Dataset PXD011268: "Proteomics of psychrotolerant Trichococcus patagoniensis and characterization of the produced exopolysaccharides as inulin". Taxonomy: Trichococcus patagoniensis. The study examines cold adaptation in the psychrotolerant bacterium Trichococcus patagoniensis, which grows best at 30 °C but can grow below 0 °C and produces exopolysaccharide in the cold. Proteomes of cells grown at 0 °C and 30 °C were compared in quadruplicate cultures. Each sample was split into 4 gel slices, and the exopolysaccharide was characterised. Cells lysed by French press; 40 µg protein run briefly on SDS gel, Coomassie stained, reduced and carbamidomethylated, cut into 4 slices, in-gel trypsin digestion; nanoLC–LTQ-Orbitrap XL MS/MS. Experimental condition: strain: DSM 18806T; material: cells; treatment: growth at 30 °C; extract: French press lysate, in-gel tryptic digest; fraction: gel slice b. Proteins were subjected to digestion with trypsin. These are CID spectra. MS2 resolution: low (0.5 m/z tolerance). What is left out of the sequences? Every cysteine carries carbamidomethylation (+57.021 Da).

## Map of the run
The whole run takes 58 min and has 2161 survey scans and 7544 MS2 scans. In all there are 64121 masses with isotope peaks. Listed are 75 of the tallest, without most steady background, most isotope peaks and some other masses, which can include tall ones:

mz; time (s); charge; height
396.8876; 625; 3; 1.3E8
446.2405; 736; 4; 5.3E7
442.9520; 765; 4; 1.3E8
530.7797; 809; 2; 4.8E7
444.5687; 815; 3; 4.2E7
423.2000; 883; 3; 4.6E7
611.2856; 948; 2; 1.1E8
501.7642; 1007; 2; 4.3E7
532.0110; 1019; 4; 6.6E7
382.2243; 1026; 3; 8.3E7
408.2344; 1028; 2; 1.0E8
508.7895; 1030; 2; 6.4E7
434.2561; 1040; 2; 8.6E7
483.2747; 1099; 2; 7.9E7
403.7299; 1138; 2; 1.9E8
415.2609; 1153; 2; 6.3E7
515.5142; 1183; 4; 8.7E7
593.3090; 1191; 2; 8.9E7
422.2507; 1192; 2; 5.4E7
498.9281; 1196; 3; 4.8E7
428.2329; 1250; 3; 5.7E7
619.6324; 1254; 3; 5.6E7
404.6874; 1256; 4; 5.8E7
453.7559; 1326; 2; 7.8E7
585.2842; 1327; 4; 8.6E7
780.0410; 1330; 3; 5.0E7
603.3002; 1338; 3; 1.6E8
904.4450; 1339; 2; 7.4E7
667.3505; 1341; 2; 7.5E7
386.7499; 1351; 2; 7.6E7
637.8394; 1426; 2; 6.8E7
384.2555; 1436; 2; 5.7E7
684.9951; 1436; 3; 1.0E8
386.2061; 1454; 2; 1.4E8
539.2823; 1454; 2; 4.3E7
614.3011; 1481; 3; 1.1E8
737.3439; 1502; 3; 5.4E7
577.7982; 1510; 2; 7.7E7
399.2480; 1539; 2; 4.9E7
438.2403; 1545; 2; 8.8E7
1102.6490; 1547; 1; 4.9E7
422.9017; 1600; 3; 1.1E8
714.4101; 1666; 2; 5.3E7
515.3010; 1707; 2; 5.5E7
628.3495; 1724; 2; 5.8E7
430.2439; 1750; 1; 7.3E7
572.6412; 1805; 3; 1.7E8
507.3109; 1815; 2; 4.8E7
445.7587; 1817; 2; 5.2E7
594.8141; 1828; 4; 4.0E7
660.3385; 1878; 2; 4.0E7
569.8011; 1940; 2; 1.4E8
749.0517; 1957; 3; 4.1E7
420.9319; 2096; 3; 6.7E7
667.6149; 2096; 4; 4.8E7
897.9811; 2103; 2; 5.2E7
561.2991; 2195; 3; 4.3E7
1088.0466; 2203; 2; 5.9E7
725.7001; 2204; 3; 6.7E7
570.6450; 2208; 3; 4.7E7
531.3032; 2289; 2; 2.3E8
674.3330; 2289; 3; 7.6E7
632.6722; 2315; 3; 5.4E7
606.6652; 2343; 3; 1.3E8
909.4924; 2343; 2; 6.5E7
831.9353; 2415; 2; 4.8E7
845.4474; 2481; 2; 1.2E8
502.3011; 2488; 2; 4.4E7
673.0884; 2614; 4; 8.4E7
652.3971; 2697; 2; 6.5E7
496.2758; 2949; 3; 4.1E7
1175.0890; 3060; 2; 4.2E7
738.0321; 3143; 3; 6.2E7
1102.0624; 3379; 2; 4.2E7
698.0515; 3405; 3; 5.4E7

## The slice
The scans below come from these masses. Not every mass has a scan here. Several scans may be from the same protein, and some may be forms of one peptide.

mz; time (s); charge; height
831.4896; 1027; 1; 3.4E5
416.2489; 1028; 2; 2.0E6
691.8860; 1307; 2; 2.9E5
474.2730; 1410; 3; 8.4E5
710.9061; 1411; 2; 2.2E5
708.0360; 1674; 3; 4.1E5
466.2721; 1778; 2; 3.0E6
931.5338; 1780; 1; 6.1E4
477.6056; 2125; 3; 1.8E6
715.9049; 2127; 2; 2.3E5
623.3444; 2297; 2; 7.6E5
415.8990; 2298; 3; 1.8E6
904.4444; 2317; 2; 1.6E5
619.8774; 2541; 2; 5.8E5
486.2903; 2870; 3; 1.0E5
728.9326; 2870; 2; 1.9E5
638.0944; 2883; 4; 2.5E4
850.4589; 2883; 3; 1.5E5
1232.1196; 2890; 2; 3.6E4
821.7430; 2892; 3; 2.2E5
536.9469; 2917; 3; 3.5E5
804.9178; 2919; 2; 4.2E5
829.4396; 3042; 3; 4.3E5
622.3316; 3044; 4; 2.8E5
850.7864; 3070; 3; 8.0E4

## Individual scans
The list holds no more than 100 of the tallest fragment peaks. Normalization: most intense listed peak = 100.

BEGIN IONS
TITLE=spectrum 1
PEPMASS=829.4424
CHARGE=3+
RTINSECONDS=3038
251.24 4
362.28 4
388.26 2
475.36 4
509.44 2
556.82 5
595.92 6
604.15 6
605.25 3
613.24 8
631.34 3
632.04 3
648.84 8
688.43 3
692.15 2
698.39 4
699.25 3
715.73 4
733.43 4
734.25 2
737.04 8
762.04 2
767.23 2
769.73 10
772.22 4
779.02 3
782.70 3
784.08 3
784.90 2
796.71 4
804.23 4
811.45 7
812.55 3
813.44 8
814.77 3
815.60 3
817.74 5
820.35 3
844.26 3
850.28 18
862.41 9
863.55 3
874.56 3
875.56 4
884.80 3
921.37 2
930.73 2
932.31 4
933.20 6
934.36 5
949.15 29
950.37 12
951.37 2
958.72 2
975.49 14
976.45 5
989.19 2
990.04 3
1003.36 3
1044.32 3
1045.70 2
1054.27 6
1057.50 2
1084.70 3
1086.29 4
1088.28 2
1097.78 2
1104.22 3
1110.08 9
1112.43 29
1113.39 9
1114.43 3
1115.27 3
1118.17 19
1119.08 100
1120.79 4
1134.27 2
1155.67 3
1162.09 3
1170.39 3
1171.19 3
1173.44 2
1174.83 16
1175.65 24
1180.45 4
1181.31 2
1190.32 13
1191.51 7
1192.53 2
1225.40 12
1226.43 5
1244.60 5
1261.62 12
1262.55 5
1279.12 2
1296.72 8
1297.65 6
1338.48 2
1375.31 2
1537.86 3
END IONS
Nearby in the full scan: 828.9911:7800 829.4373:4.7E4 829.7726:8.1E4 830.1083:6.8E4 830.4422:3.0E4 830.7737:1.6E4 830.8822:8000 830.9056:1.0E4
Sequence: HLEEIDIVYLASQIEESEKLK - 0.99
Explained peaks:
m/z 388.26: y3
m/z 595.92: y10 2+
m/z 613.24: b10 2+
m/z 631.34: y11 2+
m/z 648.84: b11 2+
m/z 769.73: y13 2+
m/z 844.26: y7-H2O
m/z 850.28: b7
m/z 862.41: y7
m/z 863.55: y7 M+1
m/z 875.56: y15 2+
m/z 949.15: b8
m/z 975.49: y8
m/z 976.45: y8 M+1
m/z 1110.08: y19-NH3 2+ or y19-H2O 2+
m/z 1112.43: b9
m/z 1113.39: b9 M+1
m/z 1118.17: y19 2+
m/z 1174.83: y20 2+
m/z 1190.32: y10
m/z 1191.51: y10 M+1
m/z 1225.40: b10
m/z 1226.43: b10 M+1
m/z 1261.62: y11
m/z 1262.55: y11 M+1
m/z 1296.72: b11
m/z 1297.65: b11 M+1

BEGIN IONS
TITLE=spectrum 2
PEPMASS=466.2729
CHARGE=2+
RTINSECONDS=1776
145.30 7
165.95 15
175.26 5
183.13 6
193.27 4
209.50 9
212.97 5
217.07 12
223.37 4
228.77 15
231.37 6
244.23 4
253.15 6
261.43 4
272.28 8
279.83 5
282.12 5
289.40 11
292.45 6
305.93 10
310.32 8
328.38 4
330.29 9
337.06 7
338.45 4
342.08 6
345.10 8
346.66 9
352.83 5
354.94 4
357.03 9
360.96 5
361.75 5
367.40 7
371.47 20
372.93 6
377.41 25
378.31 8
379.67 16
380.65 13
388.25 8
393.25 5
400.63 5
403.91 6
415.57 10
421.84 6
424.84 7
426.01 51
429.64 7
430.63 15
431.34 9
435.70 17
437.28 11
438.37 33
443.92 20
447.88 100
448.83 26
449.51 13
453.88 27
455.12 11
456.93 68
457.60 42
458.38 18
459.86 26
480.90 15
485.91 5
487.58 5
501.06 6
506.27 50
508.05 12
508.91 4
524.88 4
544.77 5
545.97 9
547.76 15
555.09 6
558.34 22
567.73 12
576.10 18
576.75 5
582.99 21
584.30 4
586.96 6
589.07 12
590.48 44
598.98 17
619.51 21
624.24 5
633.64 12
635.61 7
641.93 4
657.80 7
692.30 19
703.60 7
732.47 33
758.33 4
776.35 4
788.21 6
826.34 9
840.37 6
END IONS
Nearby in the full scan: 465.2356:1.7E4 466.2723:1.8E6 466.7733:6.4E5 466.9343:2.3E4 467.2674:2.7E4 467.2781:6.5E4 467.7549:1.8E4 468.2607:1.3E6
Sequence: AQIIPFSR - 0.90
Explained peaks:
m/z 175.26: y1
m/z 183.13: b2-NH3
m/z 244.23: y2-H2O
m/z 310.32: y5 2+
m/z 456.93: p-H2O 2+
m/z 506.27: y4
m/z 619.51: y5
m/z 732.47: y6

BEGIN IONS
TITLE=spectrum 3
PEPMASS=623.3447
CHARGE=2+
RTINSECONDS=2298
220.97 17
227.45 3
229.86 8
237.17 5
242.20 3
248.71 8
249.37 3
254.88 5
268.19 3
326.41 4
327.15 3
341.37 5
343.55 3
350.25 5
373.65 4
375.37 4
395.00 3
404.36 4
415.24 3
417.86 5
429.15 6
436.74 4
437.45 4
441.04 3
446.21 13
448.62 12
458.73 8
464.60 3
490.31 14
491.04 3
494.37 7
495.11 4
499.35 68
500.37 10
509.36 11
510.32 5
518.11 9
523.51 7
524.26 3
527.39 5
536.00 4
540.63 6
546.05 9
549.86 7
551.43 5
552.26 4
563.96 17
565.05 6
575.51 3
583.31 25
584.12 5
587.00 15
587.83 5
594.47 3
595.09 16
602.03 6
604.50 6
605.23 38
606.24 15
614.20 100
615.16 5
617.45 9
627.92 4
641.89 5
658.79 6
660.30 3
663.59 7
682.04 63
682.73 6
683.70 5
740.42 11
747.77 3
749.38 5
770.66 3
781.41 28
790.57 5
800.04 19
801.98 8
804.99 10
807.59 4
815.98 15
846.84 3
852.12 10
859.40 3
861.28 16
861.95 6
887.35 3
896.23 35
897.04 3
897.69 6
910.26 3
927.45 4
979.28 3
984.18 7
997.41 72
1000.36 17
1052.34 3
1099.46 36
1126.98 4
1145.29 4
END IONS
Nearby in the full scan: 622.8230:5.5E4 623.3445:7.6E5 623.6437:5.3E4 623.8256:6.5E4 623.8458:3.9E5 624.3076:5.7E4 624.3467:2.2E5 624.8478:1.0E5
Sequence: TFTDVVHSLVK - 0.99
Explained peaks:
m/z 220.97: a2
m/z 429.15: y4-NH3
m/z 446.21: y4
m/z 448.62: y8 2+
m/z 490.31: y9-H2O 2+
m/z 499.35: y9 2+
m/z 546.05: b5-H2O
m/z 563.96: b5 or y10-H2O 2+
m/z 583.31: y5
m/z 584.12: y5 M+1
m/z 614.20: p-H2O 2+
m/z 682.04: y6
m/z 781.41: y7
m/z 800.04: b7
m/z 887.35: b8
m/z 896.23: y8
m/z 897.04: y8 M+1
m/z 997.41: y9
m/z 1000.36: b9
m/z 1099.46: b10

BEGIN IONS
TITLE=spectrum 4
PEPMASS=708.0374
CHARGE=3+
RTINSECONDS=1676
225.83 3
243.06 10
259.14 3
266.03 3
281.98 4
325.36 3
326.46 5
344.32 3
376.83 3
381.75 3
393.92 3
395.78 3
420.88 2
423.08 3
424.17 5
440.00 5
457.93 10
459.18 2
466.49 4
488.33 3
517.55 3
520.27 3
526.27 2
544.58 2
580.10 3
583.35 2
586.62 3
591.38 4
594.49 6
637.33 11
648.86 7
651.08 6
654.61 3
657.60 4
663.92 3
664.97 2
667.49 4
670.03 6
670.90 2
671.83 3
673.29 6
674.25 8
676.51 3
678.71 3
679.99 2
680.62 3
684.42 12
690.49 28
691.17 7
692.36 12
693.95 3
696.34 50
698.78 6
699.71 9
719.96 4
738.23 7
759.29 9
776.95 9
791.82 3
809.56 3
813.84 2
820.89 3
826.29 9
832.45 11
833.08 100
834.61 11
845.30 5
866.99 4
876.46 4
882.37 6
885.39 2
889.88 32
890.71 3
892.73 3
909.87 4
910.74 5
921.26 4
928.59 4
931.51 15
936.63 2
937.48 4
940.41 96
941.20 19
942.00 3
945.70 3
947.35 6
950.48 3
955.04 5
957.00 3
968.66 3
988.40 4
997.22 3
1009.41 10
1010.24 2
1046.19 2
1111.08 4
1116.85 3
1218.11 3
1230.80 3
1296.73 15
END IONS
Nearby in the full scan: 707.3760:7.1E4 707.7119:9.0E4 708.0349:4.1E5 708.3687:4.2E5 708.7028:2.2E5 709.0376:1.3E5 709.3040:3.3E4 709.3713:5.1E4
Sequence: NQTNPTVAPYAGKYEVTLR - 0.90
Explained peaks:
m/z 243.06: b2
m/z 457.93: b4
m/z 488.33: y4
m/z 684.42: y12 2+
m/z 826.29: b8
m/z 833.08: y15 2+
m/z 889.88: y16 2+
m/z 931.51: y17-H2O 2+
m/z 940.41: y17 2+
m/z 1296.73: y11

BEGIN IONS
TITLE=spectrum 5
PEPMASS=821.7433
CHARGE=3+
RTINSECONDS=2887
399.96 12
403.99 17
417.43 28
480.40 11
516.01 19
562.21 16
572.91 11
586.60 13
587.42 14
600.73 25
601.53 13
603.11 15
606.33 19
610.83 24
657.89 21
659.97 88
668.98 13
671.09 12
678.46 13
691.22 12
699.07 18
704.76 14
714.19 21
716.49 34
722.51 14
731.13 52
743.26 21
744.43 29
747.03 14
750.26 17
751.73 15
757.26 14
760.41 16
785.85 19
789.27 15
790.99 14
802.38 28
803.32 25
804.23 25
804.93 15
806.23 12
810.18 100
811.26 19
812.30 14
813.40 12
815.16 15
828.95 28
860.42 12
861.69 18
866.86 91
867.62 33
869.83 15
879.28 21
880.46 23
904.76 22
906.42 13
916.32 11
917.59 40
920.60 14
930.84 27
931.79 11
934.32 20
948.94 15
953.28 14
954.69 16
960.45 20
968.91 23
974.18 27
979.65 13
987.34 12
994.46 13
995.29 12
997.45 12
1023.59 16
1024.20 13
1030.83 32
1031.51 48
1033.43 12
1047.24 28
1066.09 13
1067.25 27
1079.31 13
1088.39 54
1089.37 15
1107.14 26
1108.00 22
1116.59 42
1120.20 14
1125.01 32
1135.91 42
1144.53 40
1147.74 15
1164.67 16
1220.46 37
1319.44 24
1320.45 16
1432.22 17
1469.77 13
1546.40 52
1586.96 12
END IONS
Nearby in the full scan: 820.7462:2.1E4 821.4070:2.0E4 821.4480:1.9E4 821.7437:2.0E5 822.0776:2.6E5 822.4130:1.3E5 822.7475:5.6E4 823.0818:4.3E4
Sequence: ITENQTAADYLVLNWDQAELR - 0.99
Explained peaks:
m/z 572.91: y9 2+
m/z 610.83: b11 2+
m/z 659.97: b12 2+
m/z 714.19: y6-NH3
m/z 716.49: b13 2+
m/z 731.13: y6
m/z 760.41: y12 2+
m/z 866.86: b15 2+
m/z 917.59: y7
m/z 1024.20: b18 2+
m/z 1031.51: y8
m/z 1088.39: b19 2+
m/z 1125.01: y19 2+
m/z 1135.91: b20-H2O 2+
m/z 1144.53: y9
m/z 1220.46: b11
m/z 1319.44: b12
m/z 1320.45: b12 M+1

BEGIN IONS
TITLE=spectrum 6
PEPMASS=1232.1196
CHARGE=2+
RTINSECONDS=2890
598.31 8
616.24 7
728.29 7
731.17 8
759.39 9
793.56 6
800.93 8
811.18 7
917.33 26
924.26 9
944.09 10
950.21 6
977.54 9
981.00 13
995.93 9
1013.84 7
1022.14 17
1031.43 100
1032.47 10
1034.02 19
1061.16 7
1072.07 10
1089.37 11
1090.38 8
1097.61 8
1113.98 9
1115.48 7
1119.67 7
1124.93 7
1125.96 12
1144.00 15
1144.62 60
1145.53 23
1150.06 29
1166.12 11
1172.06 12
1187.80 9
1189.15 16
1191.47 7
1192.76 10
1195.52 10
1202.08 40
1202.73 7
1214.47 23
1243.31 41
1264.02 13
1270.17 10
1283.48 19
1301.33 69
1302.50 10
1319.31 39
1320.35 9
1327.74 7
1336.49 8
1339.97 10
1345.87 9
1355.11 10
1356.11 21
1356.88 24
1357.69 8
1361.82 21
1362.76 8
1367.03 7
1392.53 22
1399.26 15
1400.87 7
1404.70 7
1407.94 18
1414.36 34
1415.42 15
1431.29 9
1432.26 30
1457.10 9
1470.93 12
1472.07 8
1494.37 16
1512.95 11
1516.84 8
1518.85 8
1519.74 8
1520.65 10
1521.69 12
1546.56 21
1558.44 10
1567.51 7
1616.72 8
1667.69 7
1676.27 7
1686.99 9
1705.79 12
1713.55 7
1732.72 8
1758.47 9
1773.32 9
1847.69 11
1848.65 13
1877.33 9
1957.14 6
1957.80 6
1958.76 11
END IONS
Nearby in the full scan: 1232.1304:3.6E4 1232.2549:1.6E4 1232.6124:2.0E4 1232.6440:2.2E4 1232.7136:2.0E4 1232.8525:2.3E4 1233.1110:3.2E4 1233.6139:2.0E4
The same neutral mass as scan 5, at another charge and at about the same time. Shared peaks include scan 5's b12, y6, y7, y8, y9 and y19 2+.
Sequence: ITENQTAADYLVLNWDQAELR - 0.99
Explained peaks:
m/z 616.24: y5
m/z 731.17: y6
m/z 811.18: b8-H2O
m/z 917.33: y7
m/z 944.09: b9
m/z 1031.43: y8
m/z 1032.47: y8 M+1
m/z 1089.37: b10-H2O
m/z 1090.38: b10-H2O M+1
m/z 1124.93: y19 2+
m/z 1144.62: y9
m/z 1145.53: y9 M+1
m/z 1243.31: y10
m/z 1319.31: b12
m/z 1320.35: b12 M+1
m/z 1404.70: a13
m/z 1519.74: y12
m/z 1546.56: b14
m/z 1616.72: y13-H2O
m/z 1705.79: y14
m/z 1732.72: b15
m/z 1847.69: b16
m/z 1848.65: b16 M+1
m/z 1957.80: b17-H2O
m/z 1958.76: b17-NH3

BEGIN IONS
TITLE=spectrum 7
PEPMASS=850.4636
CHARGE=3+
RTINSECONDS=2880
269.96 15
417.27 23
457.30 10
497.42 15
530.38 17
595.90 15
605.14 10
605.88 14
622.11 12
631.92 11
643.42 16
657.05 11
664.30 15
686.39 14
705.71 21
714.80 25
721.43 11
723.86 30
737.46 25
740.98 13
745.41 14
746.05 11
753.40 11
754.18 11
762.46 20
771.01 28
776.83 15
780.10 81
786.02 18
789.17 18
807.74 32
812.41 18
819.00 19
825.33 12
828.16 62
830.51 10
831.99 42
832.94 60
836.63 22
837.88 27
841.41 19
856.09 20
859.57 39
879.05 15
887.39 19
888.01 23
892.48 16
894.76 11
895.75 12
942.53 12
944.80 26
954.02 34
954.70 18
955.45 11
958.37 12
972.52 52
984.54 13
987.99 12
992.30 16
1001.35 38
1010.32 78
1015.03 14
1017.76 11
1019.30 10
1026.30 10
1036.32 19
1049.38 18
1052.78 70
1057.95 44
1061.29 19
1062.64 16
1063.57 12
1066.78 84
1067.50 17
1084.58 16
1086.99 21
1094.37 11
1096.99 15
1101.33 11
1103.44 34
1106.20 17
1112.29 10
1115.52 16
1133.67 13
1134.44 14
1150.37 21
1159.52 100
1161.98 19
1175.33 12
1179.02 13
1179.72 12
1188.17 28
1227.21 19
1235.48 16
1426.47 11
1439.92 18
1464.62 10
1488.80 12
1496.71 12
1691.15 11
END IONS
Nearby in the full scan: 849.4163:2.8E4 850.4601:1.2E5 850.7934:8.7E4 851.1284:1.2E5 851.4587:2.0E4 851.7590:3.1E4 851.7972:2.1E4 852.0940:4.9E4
Sequence: LIGVTGTNGKTTTTTMITDLLNAGR - 0.99
Explained peaks:
m/z 417.27: y4
m/z 530.38: y5
m/z 643.42: y6
m/z 723.86: b15 2+
m/z 859.57: y8
m/z 954.02: b19 2+
m/z 972.52: y9
m/z 1010.32: b20 2+
m/z 1066.78: b21 2+
m/z 1103.44: y10
m/z 1133.67: y22 2+
m/z 1159.52: b23 2+
m/z 1161.98: y23 2+
m/z 1188.17: b24 2+

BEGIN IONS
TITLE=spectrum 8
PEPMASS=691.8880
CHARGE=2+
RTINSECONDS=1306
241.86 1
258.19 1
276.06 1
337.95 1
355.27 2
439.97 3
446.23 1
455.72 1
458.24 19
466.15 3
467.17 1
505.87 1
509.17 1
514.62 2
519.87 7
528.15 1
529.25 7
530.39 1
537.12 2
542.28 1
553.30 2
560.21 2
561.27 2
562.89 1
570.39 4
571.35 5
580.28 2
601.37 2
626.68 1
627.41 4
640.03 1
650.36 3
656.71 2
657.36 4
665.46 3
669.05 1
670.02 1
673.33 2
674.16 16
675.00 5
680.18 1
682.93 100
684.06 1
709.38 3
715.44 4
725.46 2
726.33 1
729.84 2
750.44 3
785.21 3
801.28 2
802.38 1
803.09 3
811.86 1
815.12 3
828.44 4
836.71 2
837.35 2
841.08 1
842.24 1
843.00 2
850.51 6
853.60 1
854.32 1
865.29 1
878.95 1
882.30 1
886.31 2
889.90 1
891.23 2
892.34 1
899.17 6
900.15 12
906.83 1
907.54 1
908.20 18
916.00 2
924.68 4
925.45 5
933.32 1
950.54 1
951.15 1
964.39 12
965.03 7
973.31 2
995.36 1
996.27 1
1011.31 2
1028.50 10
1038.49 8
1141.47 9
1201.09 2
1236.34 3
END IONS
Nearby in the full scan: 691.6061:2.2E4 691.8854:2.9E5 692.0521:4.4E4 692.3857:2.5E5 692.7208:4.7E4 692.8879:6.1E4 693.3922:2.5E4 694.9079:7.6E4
Sequence: QLIENQQAPTLK - 0.99
Explained peaks:
m/z 458.24: y4
m/z 466.15: b4-H2O
m/z 529.25: y5
m/z 530.39: y5 M+1
m/z 570.39: a5
m/z 571.35: y10 2+
m/z 657.36: y6
m/z 682.93: p-H2O 2+
m/z 709.38: b6-NH3
m/z 837.35: b7-NH3
m/z 925.45: b8
m/z 1028.50: y9
m/z 1141.47: y10

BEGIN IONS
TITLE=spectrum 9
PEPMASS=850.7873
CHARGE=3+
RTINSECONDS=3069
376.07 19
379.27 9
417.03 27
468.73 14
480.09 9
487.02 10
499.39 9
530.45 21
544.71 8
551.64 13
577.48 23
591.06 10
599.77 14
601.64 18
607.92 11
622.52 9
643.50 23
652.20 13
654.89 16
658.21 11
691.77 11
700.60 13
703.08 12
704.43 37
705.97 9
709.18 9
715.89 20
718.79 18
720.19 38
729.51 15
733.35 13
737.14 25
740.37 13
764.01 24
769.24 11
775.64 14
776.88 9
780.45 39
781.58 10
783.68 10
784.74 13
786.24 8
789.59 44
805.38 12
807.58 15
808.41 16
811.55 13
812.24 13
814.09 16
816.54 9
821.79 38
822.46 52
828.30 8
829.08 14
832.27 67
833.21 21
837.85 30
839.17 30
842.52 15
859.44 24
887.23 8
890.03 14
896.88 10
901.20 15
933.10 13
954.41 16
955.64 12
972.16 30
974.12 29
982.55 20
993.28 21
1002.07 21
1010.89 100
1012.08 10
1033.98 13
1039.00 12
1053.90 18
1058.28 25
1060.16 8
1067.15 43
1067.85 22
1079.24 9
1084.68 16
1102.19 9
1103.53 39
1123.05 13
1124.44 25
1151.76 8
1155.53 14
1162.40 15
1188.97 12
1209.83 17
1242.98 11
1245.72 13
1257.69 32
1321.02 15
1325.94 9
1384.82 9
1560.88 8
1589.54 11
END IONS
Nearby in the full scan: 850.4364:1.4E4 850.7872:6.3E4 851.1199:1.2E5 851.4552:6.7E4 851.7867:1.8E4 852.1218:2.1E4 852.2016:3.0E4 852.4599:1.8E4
Compared with scan 7, this peptide measures about 0.97 Da heavier. The peaks in common include that scan's y4, y5, y6, y8, y9 and y10.
Sequence: LIGVTGTN(+0.98)GKTTTTTMITDLLNAGR - 0.70; another sequence or form - 0.30
Explained peaks:
m/z 417.03: y4
m/z 530.45: y5
m/z 643.50: y6
m/z 740.37: b8-NH3 or y7-H2O
m/z 789.59: b16 2+
m/z 859.44: y8
m/z 896.88: b18 2+
m/z 954.41: b19 2+ or y9-H2O
m/z 972.16: y9
m/z 1010.89: b20 2+
m/z 1033.98: y20 2+
m/z 1067.85: b21 2+
m/z 1084.68: y21 2+
m/z 1103.53: y10
m/z 1245.72: b13

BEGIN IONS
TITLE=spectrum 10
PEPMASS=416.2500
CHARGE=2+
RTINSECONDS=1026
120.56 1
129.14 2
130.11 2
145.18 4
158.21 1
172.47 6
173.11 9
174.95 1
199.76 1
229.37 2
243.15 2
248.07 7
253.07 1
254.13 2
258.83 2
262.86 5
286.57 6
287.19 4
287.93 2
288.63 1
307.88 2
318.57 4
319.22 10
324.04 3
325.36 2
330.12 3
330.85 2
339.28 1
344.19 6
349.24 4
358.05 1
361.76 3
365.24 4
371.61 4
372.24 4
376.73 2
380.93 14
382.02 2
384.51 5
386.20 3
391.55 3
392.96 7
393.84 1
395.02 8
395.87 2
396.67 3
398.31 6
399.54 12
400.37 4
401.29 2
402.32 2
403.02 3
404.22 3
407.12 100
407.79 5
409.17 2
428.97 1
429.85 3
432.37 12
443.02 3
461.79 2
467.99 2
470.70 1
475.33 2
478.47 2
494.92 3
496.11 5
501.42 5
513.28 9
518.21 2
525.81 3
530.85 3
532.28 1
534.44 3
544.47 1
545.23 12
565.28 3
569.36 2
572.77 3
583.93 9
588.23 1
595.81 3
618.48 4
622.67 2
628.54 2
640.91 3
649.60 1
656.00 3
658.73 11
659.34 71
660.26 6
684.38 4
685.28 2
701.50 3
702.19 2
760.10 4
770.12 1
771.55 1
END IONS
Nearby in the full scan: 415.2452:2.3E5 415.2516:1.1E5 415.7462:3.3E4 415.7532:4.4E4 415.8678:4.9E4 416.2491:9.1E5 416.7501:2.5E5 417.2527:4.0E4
Sequence: ATNILATK - 0.99
Explained peaks:
m/z 173.11: b2
m/z 248.07: y2
m/z 287.19: b3
m/z 319.22: y3
m/z 380.93: y7 2+
m/z 407.12: p-H2O 2+
m/z 432.37: y4
m/z 513.28: b5
m/z 545.23: y5
m/z 659.34: y6
m/z 660.26: y6 M+1

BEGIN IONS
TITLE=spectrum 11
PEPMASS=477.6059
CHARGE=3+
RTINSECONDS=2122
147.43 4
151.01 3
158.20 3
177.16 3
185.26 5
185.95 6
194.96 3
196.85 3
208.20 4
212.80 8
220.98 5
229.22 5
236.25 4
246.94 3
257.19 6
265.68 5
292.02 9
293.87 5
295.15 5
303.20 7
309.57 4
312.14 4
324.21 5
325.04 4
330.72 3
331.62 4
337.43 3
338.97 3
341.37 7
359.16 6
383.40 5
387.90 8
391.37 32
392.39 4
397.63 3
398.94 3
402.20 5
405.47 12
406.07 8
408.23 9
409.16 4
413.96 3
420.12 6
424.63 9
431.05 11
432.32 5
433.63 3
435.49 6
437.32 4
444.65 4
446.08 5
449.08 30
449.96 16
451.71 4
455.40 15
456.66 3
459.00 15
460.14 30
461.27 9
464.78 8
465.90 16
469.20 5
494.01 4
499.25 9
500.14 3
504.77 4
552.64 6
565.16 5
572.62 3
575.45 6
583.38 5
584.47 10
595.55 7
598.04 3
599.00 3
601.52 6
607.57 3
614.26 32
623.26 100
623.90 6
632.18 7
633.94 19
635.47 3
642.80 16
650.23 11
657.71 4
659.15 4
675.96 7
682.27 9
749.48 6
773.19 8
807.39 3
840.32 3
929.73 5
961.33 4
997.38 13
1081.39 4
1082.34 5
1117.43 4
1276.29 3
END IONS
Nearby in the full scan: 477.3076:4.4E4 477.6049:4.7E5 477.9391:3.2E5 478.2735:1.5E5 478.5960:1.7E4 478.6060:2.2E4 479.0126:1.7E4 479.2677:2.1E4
Relative to scan 3, the neutral mass is about 185.12 Da heavier. Recurring here: scan 3's y4, y5, y6, y8 2+, y9 and y9 2+.
Sequence: GKTFTDVVHSLVK - 0.99
Explained peaks:
m/z 185.95: b2
m/z 292.02: y5 2+
m/z 359.16: y3
m/z 391.37: y7 2+
m/z 424.63: b8 2+
m/z 446.08: y4
m/z 449.08: y8 2+
m/z 499.25: y9 2+
m/z 583.38: y5
m/z 584.47: b11-H2O 2+
m/z 614.26: y11-H2O 2+
m/z 623.26: y11 2+
m/z 633.94: b12-H2O 2+
m/z 642.80: b12 2+
m/z 650.23: b6
m/z 682.27: y6
m/z 997.38: y9

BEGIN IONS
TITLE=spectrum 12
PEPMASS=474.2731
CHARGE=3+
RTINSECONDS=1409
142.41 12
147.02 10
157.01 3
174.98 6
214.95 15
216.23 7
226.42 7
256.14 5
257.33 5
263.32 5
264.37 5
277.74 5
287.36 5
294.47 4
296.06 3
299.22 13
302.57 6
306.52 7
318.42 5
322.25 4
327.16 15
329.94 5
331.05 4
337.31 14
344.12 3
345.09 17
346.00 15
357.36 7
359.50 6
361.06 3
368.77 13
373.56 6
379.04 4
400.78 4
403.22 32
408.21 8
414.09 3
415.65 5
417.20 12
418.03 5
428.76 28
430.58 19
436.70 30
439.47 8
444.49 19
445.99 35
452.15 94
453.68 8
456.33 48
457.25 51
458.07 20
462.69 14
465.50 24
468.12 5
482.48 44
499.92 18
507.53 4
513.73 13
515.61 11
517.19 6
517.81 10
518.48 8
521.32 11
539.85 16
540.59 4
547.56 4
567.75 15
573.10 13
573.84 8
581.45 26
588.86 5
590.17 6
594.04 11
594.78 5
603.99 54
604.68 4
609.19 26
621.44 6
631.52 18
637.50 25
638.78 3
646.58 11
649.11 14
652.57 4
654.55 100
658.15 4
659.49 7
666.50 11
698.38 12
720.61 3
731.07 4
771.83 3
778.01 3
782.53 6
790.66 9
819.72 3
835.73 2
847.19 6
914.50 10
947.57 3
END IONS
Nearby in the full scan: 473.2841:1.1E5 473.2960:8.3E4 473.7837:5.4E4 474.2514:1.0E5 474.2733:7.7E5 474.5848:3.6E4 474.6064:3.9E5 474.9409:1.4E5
Sequence: ITKDGKEFEILK - 0.99
Explained peaks:
m/z 147.02: y1
m/z 214.95: b2
m/z 403.22: y10 3+
m/z 436.70: y11 3+
m/z 453.68: y7 2+
m/z 482.48: y8 2+
m/z 539.85: y9 2+
m/z 581.45: b10 2+
m/z 603.99: y10 2+
m/z 654.55: y11 2+

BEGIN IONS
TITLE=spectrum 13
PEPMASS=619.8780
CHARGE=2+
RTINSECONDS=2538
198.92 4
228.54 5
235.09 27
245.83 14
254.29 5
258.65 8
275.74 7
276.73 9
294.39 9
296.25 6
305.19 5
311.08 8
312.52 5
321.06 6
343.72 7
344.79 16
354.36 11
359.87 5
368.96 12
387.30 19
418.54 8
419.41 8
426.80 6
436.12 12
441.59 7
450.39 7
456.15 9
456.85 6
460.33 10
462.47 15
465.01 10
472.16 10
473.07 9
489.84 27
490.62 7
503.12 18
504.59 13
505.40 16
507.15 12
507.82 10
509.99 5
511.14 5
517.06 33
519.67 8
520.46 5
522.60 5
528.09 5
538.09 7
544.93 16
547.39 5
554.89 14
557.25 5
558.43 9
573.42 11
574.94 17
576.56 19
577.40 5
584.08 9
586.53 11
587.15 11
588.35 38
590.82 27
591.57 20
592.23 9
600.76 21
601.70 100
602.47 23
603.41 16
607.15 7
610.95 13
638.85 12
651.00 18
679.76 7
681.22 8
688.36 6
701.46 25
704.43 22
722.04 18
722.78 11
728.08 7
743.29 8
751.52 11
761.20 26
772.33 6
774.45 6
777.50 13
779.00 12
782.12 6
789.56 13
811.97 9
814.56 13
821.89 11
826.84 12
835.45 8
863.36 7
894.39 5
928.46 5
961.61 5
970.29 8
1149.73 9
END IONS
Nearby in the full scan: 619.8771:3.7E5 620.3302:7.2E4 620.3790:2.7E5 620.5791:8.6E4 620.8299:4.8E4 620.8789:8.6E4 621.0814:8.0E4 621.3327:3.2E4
Sequence: TPIILLAGGLDR - 0.99
Explained peaks:
m/z 198.92: b2
m/z 517.06: y5
m/z 538.09: b5
m/z 588.35: y6
m/z 610.95: p-H2O 2+

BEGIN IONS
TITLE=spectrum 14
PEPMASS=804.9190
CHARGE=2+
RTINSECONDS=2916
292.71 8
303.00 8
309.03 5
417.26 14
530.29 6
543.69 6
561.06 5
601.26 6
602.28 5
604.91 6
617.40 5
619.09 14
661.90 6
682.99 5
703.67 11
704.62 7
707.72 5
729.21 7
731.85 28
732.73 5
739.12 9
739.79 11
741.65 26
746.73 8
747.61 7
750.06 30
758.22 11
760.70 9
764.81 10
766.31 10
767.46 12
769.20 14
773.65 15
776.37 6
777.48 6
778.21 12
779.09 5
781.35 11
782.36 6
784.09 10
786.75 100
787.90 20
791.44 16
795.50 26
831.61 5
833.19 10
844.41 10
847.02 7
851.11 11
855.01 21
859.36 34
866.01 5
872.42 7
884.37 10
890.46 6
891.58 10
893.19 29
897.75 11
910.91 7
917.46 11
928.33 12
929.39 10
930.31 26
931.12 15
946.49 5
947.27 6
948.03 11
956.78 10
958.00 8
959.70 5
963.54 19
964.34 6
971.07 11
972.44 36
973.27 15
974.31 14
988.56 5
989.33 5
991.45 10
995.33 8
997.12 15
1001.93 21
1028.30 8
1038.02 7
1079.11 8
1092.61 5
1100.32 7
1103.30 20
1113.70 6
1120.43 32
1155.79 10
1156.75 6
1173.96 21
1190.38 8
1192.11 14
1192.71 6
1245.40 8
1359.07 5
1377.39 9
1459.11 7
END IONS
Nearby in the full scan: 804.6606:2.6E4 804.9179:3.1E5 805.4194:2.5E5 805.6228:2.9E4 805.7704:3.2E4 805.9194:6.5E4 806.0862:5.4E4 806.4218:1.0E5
Compared with scan 7, the neutral mass is about 940.55 Da lighter. Recurring here: that scan's y4, y5, y8, y9 and y10.
Sequence: TTTTTMITDLLNAGR - 0.99
Explained peaks:
m/z 303.00: y3
m/z 417.26: y4
m/z 530.29: y5
m/z 619.09: b6-H2O
m/z 750.06: b7
m/z 758.22: y7
m/z 833.19: b8-H2O
m/z 859.36: y8
m/z 972.44: y9
m/z 973.27: y9 M+1
m/z 1103.30: y10
m/z 1192.71: b11

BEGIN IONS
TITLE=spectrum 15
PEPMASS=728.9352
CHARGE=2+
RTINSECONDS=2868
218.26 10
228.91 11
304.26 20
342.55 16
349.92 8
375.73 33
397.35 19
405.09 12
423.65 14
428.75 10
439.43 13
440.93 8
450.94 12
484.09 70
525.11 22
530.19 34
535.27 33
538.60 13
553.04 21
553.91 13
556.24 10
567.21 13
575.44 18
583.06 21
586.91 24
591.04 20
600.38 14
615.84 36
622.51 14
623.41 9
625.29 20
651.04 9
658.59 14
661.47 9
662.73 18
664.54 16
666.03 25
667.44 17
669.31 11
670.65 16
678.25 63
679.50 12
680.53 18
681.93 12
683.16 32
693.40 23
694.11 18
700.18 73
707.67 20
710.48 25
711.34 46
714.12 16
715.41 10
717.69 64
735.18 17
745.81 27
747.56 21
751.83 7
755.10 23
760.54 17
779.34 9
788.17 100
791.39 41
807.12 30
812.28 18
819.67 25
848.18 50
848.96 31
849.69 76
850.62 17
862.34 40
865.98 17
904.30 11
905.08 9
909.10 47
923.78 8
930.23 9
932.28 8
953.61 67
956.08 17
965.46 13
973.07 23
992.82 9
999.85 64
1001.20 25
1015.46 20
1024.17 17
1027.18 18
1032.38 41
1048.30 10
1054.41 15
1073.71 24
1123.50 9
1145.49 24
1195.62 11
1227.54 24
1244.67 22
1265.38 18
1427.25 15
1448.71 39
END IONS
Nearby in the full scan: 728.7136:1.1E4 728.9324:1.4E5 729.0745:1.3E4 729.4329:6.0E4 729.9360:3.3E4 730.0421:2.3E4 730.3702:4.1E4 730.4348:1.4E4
Sequence: VLVLGLALSGMNAAK - 0.99
Explained peaks:
m/z 218.26: y2
m/z 591.04: y6
m/z 678.25: y7
m/z 679.50: y14 2+
m/z 779.34: b8
m/z 791.39: y8
m/z 862.34: y9
m/z 1015.46: y11-NH3
m/z 1032.38: y11
m/z 1054.41: b11
m/z 1145.49: y12
m/z 1244.67: y13

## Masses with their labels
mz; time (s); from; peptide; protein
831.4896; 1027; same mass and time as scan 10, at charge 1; ATNILATK; murD
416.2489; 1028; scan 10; ATNILATK; murD
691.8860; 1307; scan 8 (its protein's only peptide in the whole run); QLIENQQAPTLK; Purine catabolism regulator (A0A2T5ICQ9) (rests on one peptide)
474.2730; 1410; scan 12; ITKDGKEFEILK; Exopolysaccharide biosynthesis polyprenyl glycosylphosphotransferase (A0A2T5IMJ7)
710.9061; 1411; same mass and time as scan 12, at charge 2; ITKDGKEFEILK; Exopolysaccharide biosynthesis polyprenyl glycosylphosphotransferase (A0A2T5IMJ7)
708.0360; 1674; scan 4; NQTNPTVAPYAGKYEVTLR; cinA
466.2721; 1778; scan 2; AQIIPFSR; murD
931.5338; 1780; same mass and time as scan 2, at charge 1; AQIIPFSR; murD
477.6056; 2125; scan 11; GKTFTDVVHSLVK; murD
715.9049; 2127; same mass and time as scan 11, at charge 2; GKTFTDVVHSLVK; murD
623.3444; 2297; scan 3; TFTDVVHSLVK; murD
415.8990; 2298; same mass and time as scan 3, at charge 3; TFTDVVHSLVK; murD
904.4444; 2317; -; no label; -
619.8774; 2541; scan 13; TPIILLAGGLDR; murD
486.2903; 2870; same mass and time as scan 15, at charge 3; VLVLGLALSGMNAAK; murD
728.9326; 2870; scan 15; VLVLGLALSGMNAAK; murD
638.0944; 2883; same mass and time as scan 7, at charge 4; LIGVTGTNGKTTTTTMITDLLNAGR; murD
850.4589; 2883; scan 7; LIGVTGTNGKTTTTTMITDLLNAGR; murD
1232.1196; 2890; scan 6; ITENQTAADYLVLNWDQAELR; murD
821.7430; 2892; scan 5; ITENQTAADYLVLNWDQAELR; murD
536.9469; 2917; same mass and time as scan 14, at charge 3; TTTTTMITDLLNAGR; murD
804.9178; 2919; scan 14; TTTTTMITDLLNAGR; murD
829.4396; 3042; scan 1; HLEEIDIVYLASQIEESEKLK; Exopolysaccharide biosynthesis polyprenyl glycosylphosphotransferase (A0A2T5IMJ7)
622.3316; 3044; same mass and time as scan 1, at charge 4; HLEEIDIVYLASQIEESEKLK; Exopolysaccharide biosynthesis polyprenyl glycosylphosphotransferase (A0A2T5IMJ7)
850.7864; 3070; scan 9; LIGVTGTN(+0.98)GKTTTTTMITDLLNAGR (uncertain); murD, if the peptide is right

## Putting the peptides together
- Scans 1 and 12: 2 peptides of Exopolysaccharide biosynthesis polyprenyl glycosylphosphotransferase (C8U37_106172, A0A2T5IMJ7). These scans cover residues 182-202 and 295-306 of its 464 residues.
- Scans 2, 3, 5, 6, 7, 10, 11, 13, 14 and 15: 9 peptides of UDP-N-acetylmuramoylalanine--D-glutamate ligase (murD, A0A2T5IR27). These scans cover residues 12-26, 114-138, 212-232, 240-247, 334-341, 349-360 and 441-453 of its 462 residues. Scan 9 may belong here too.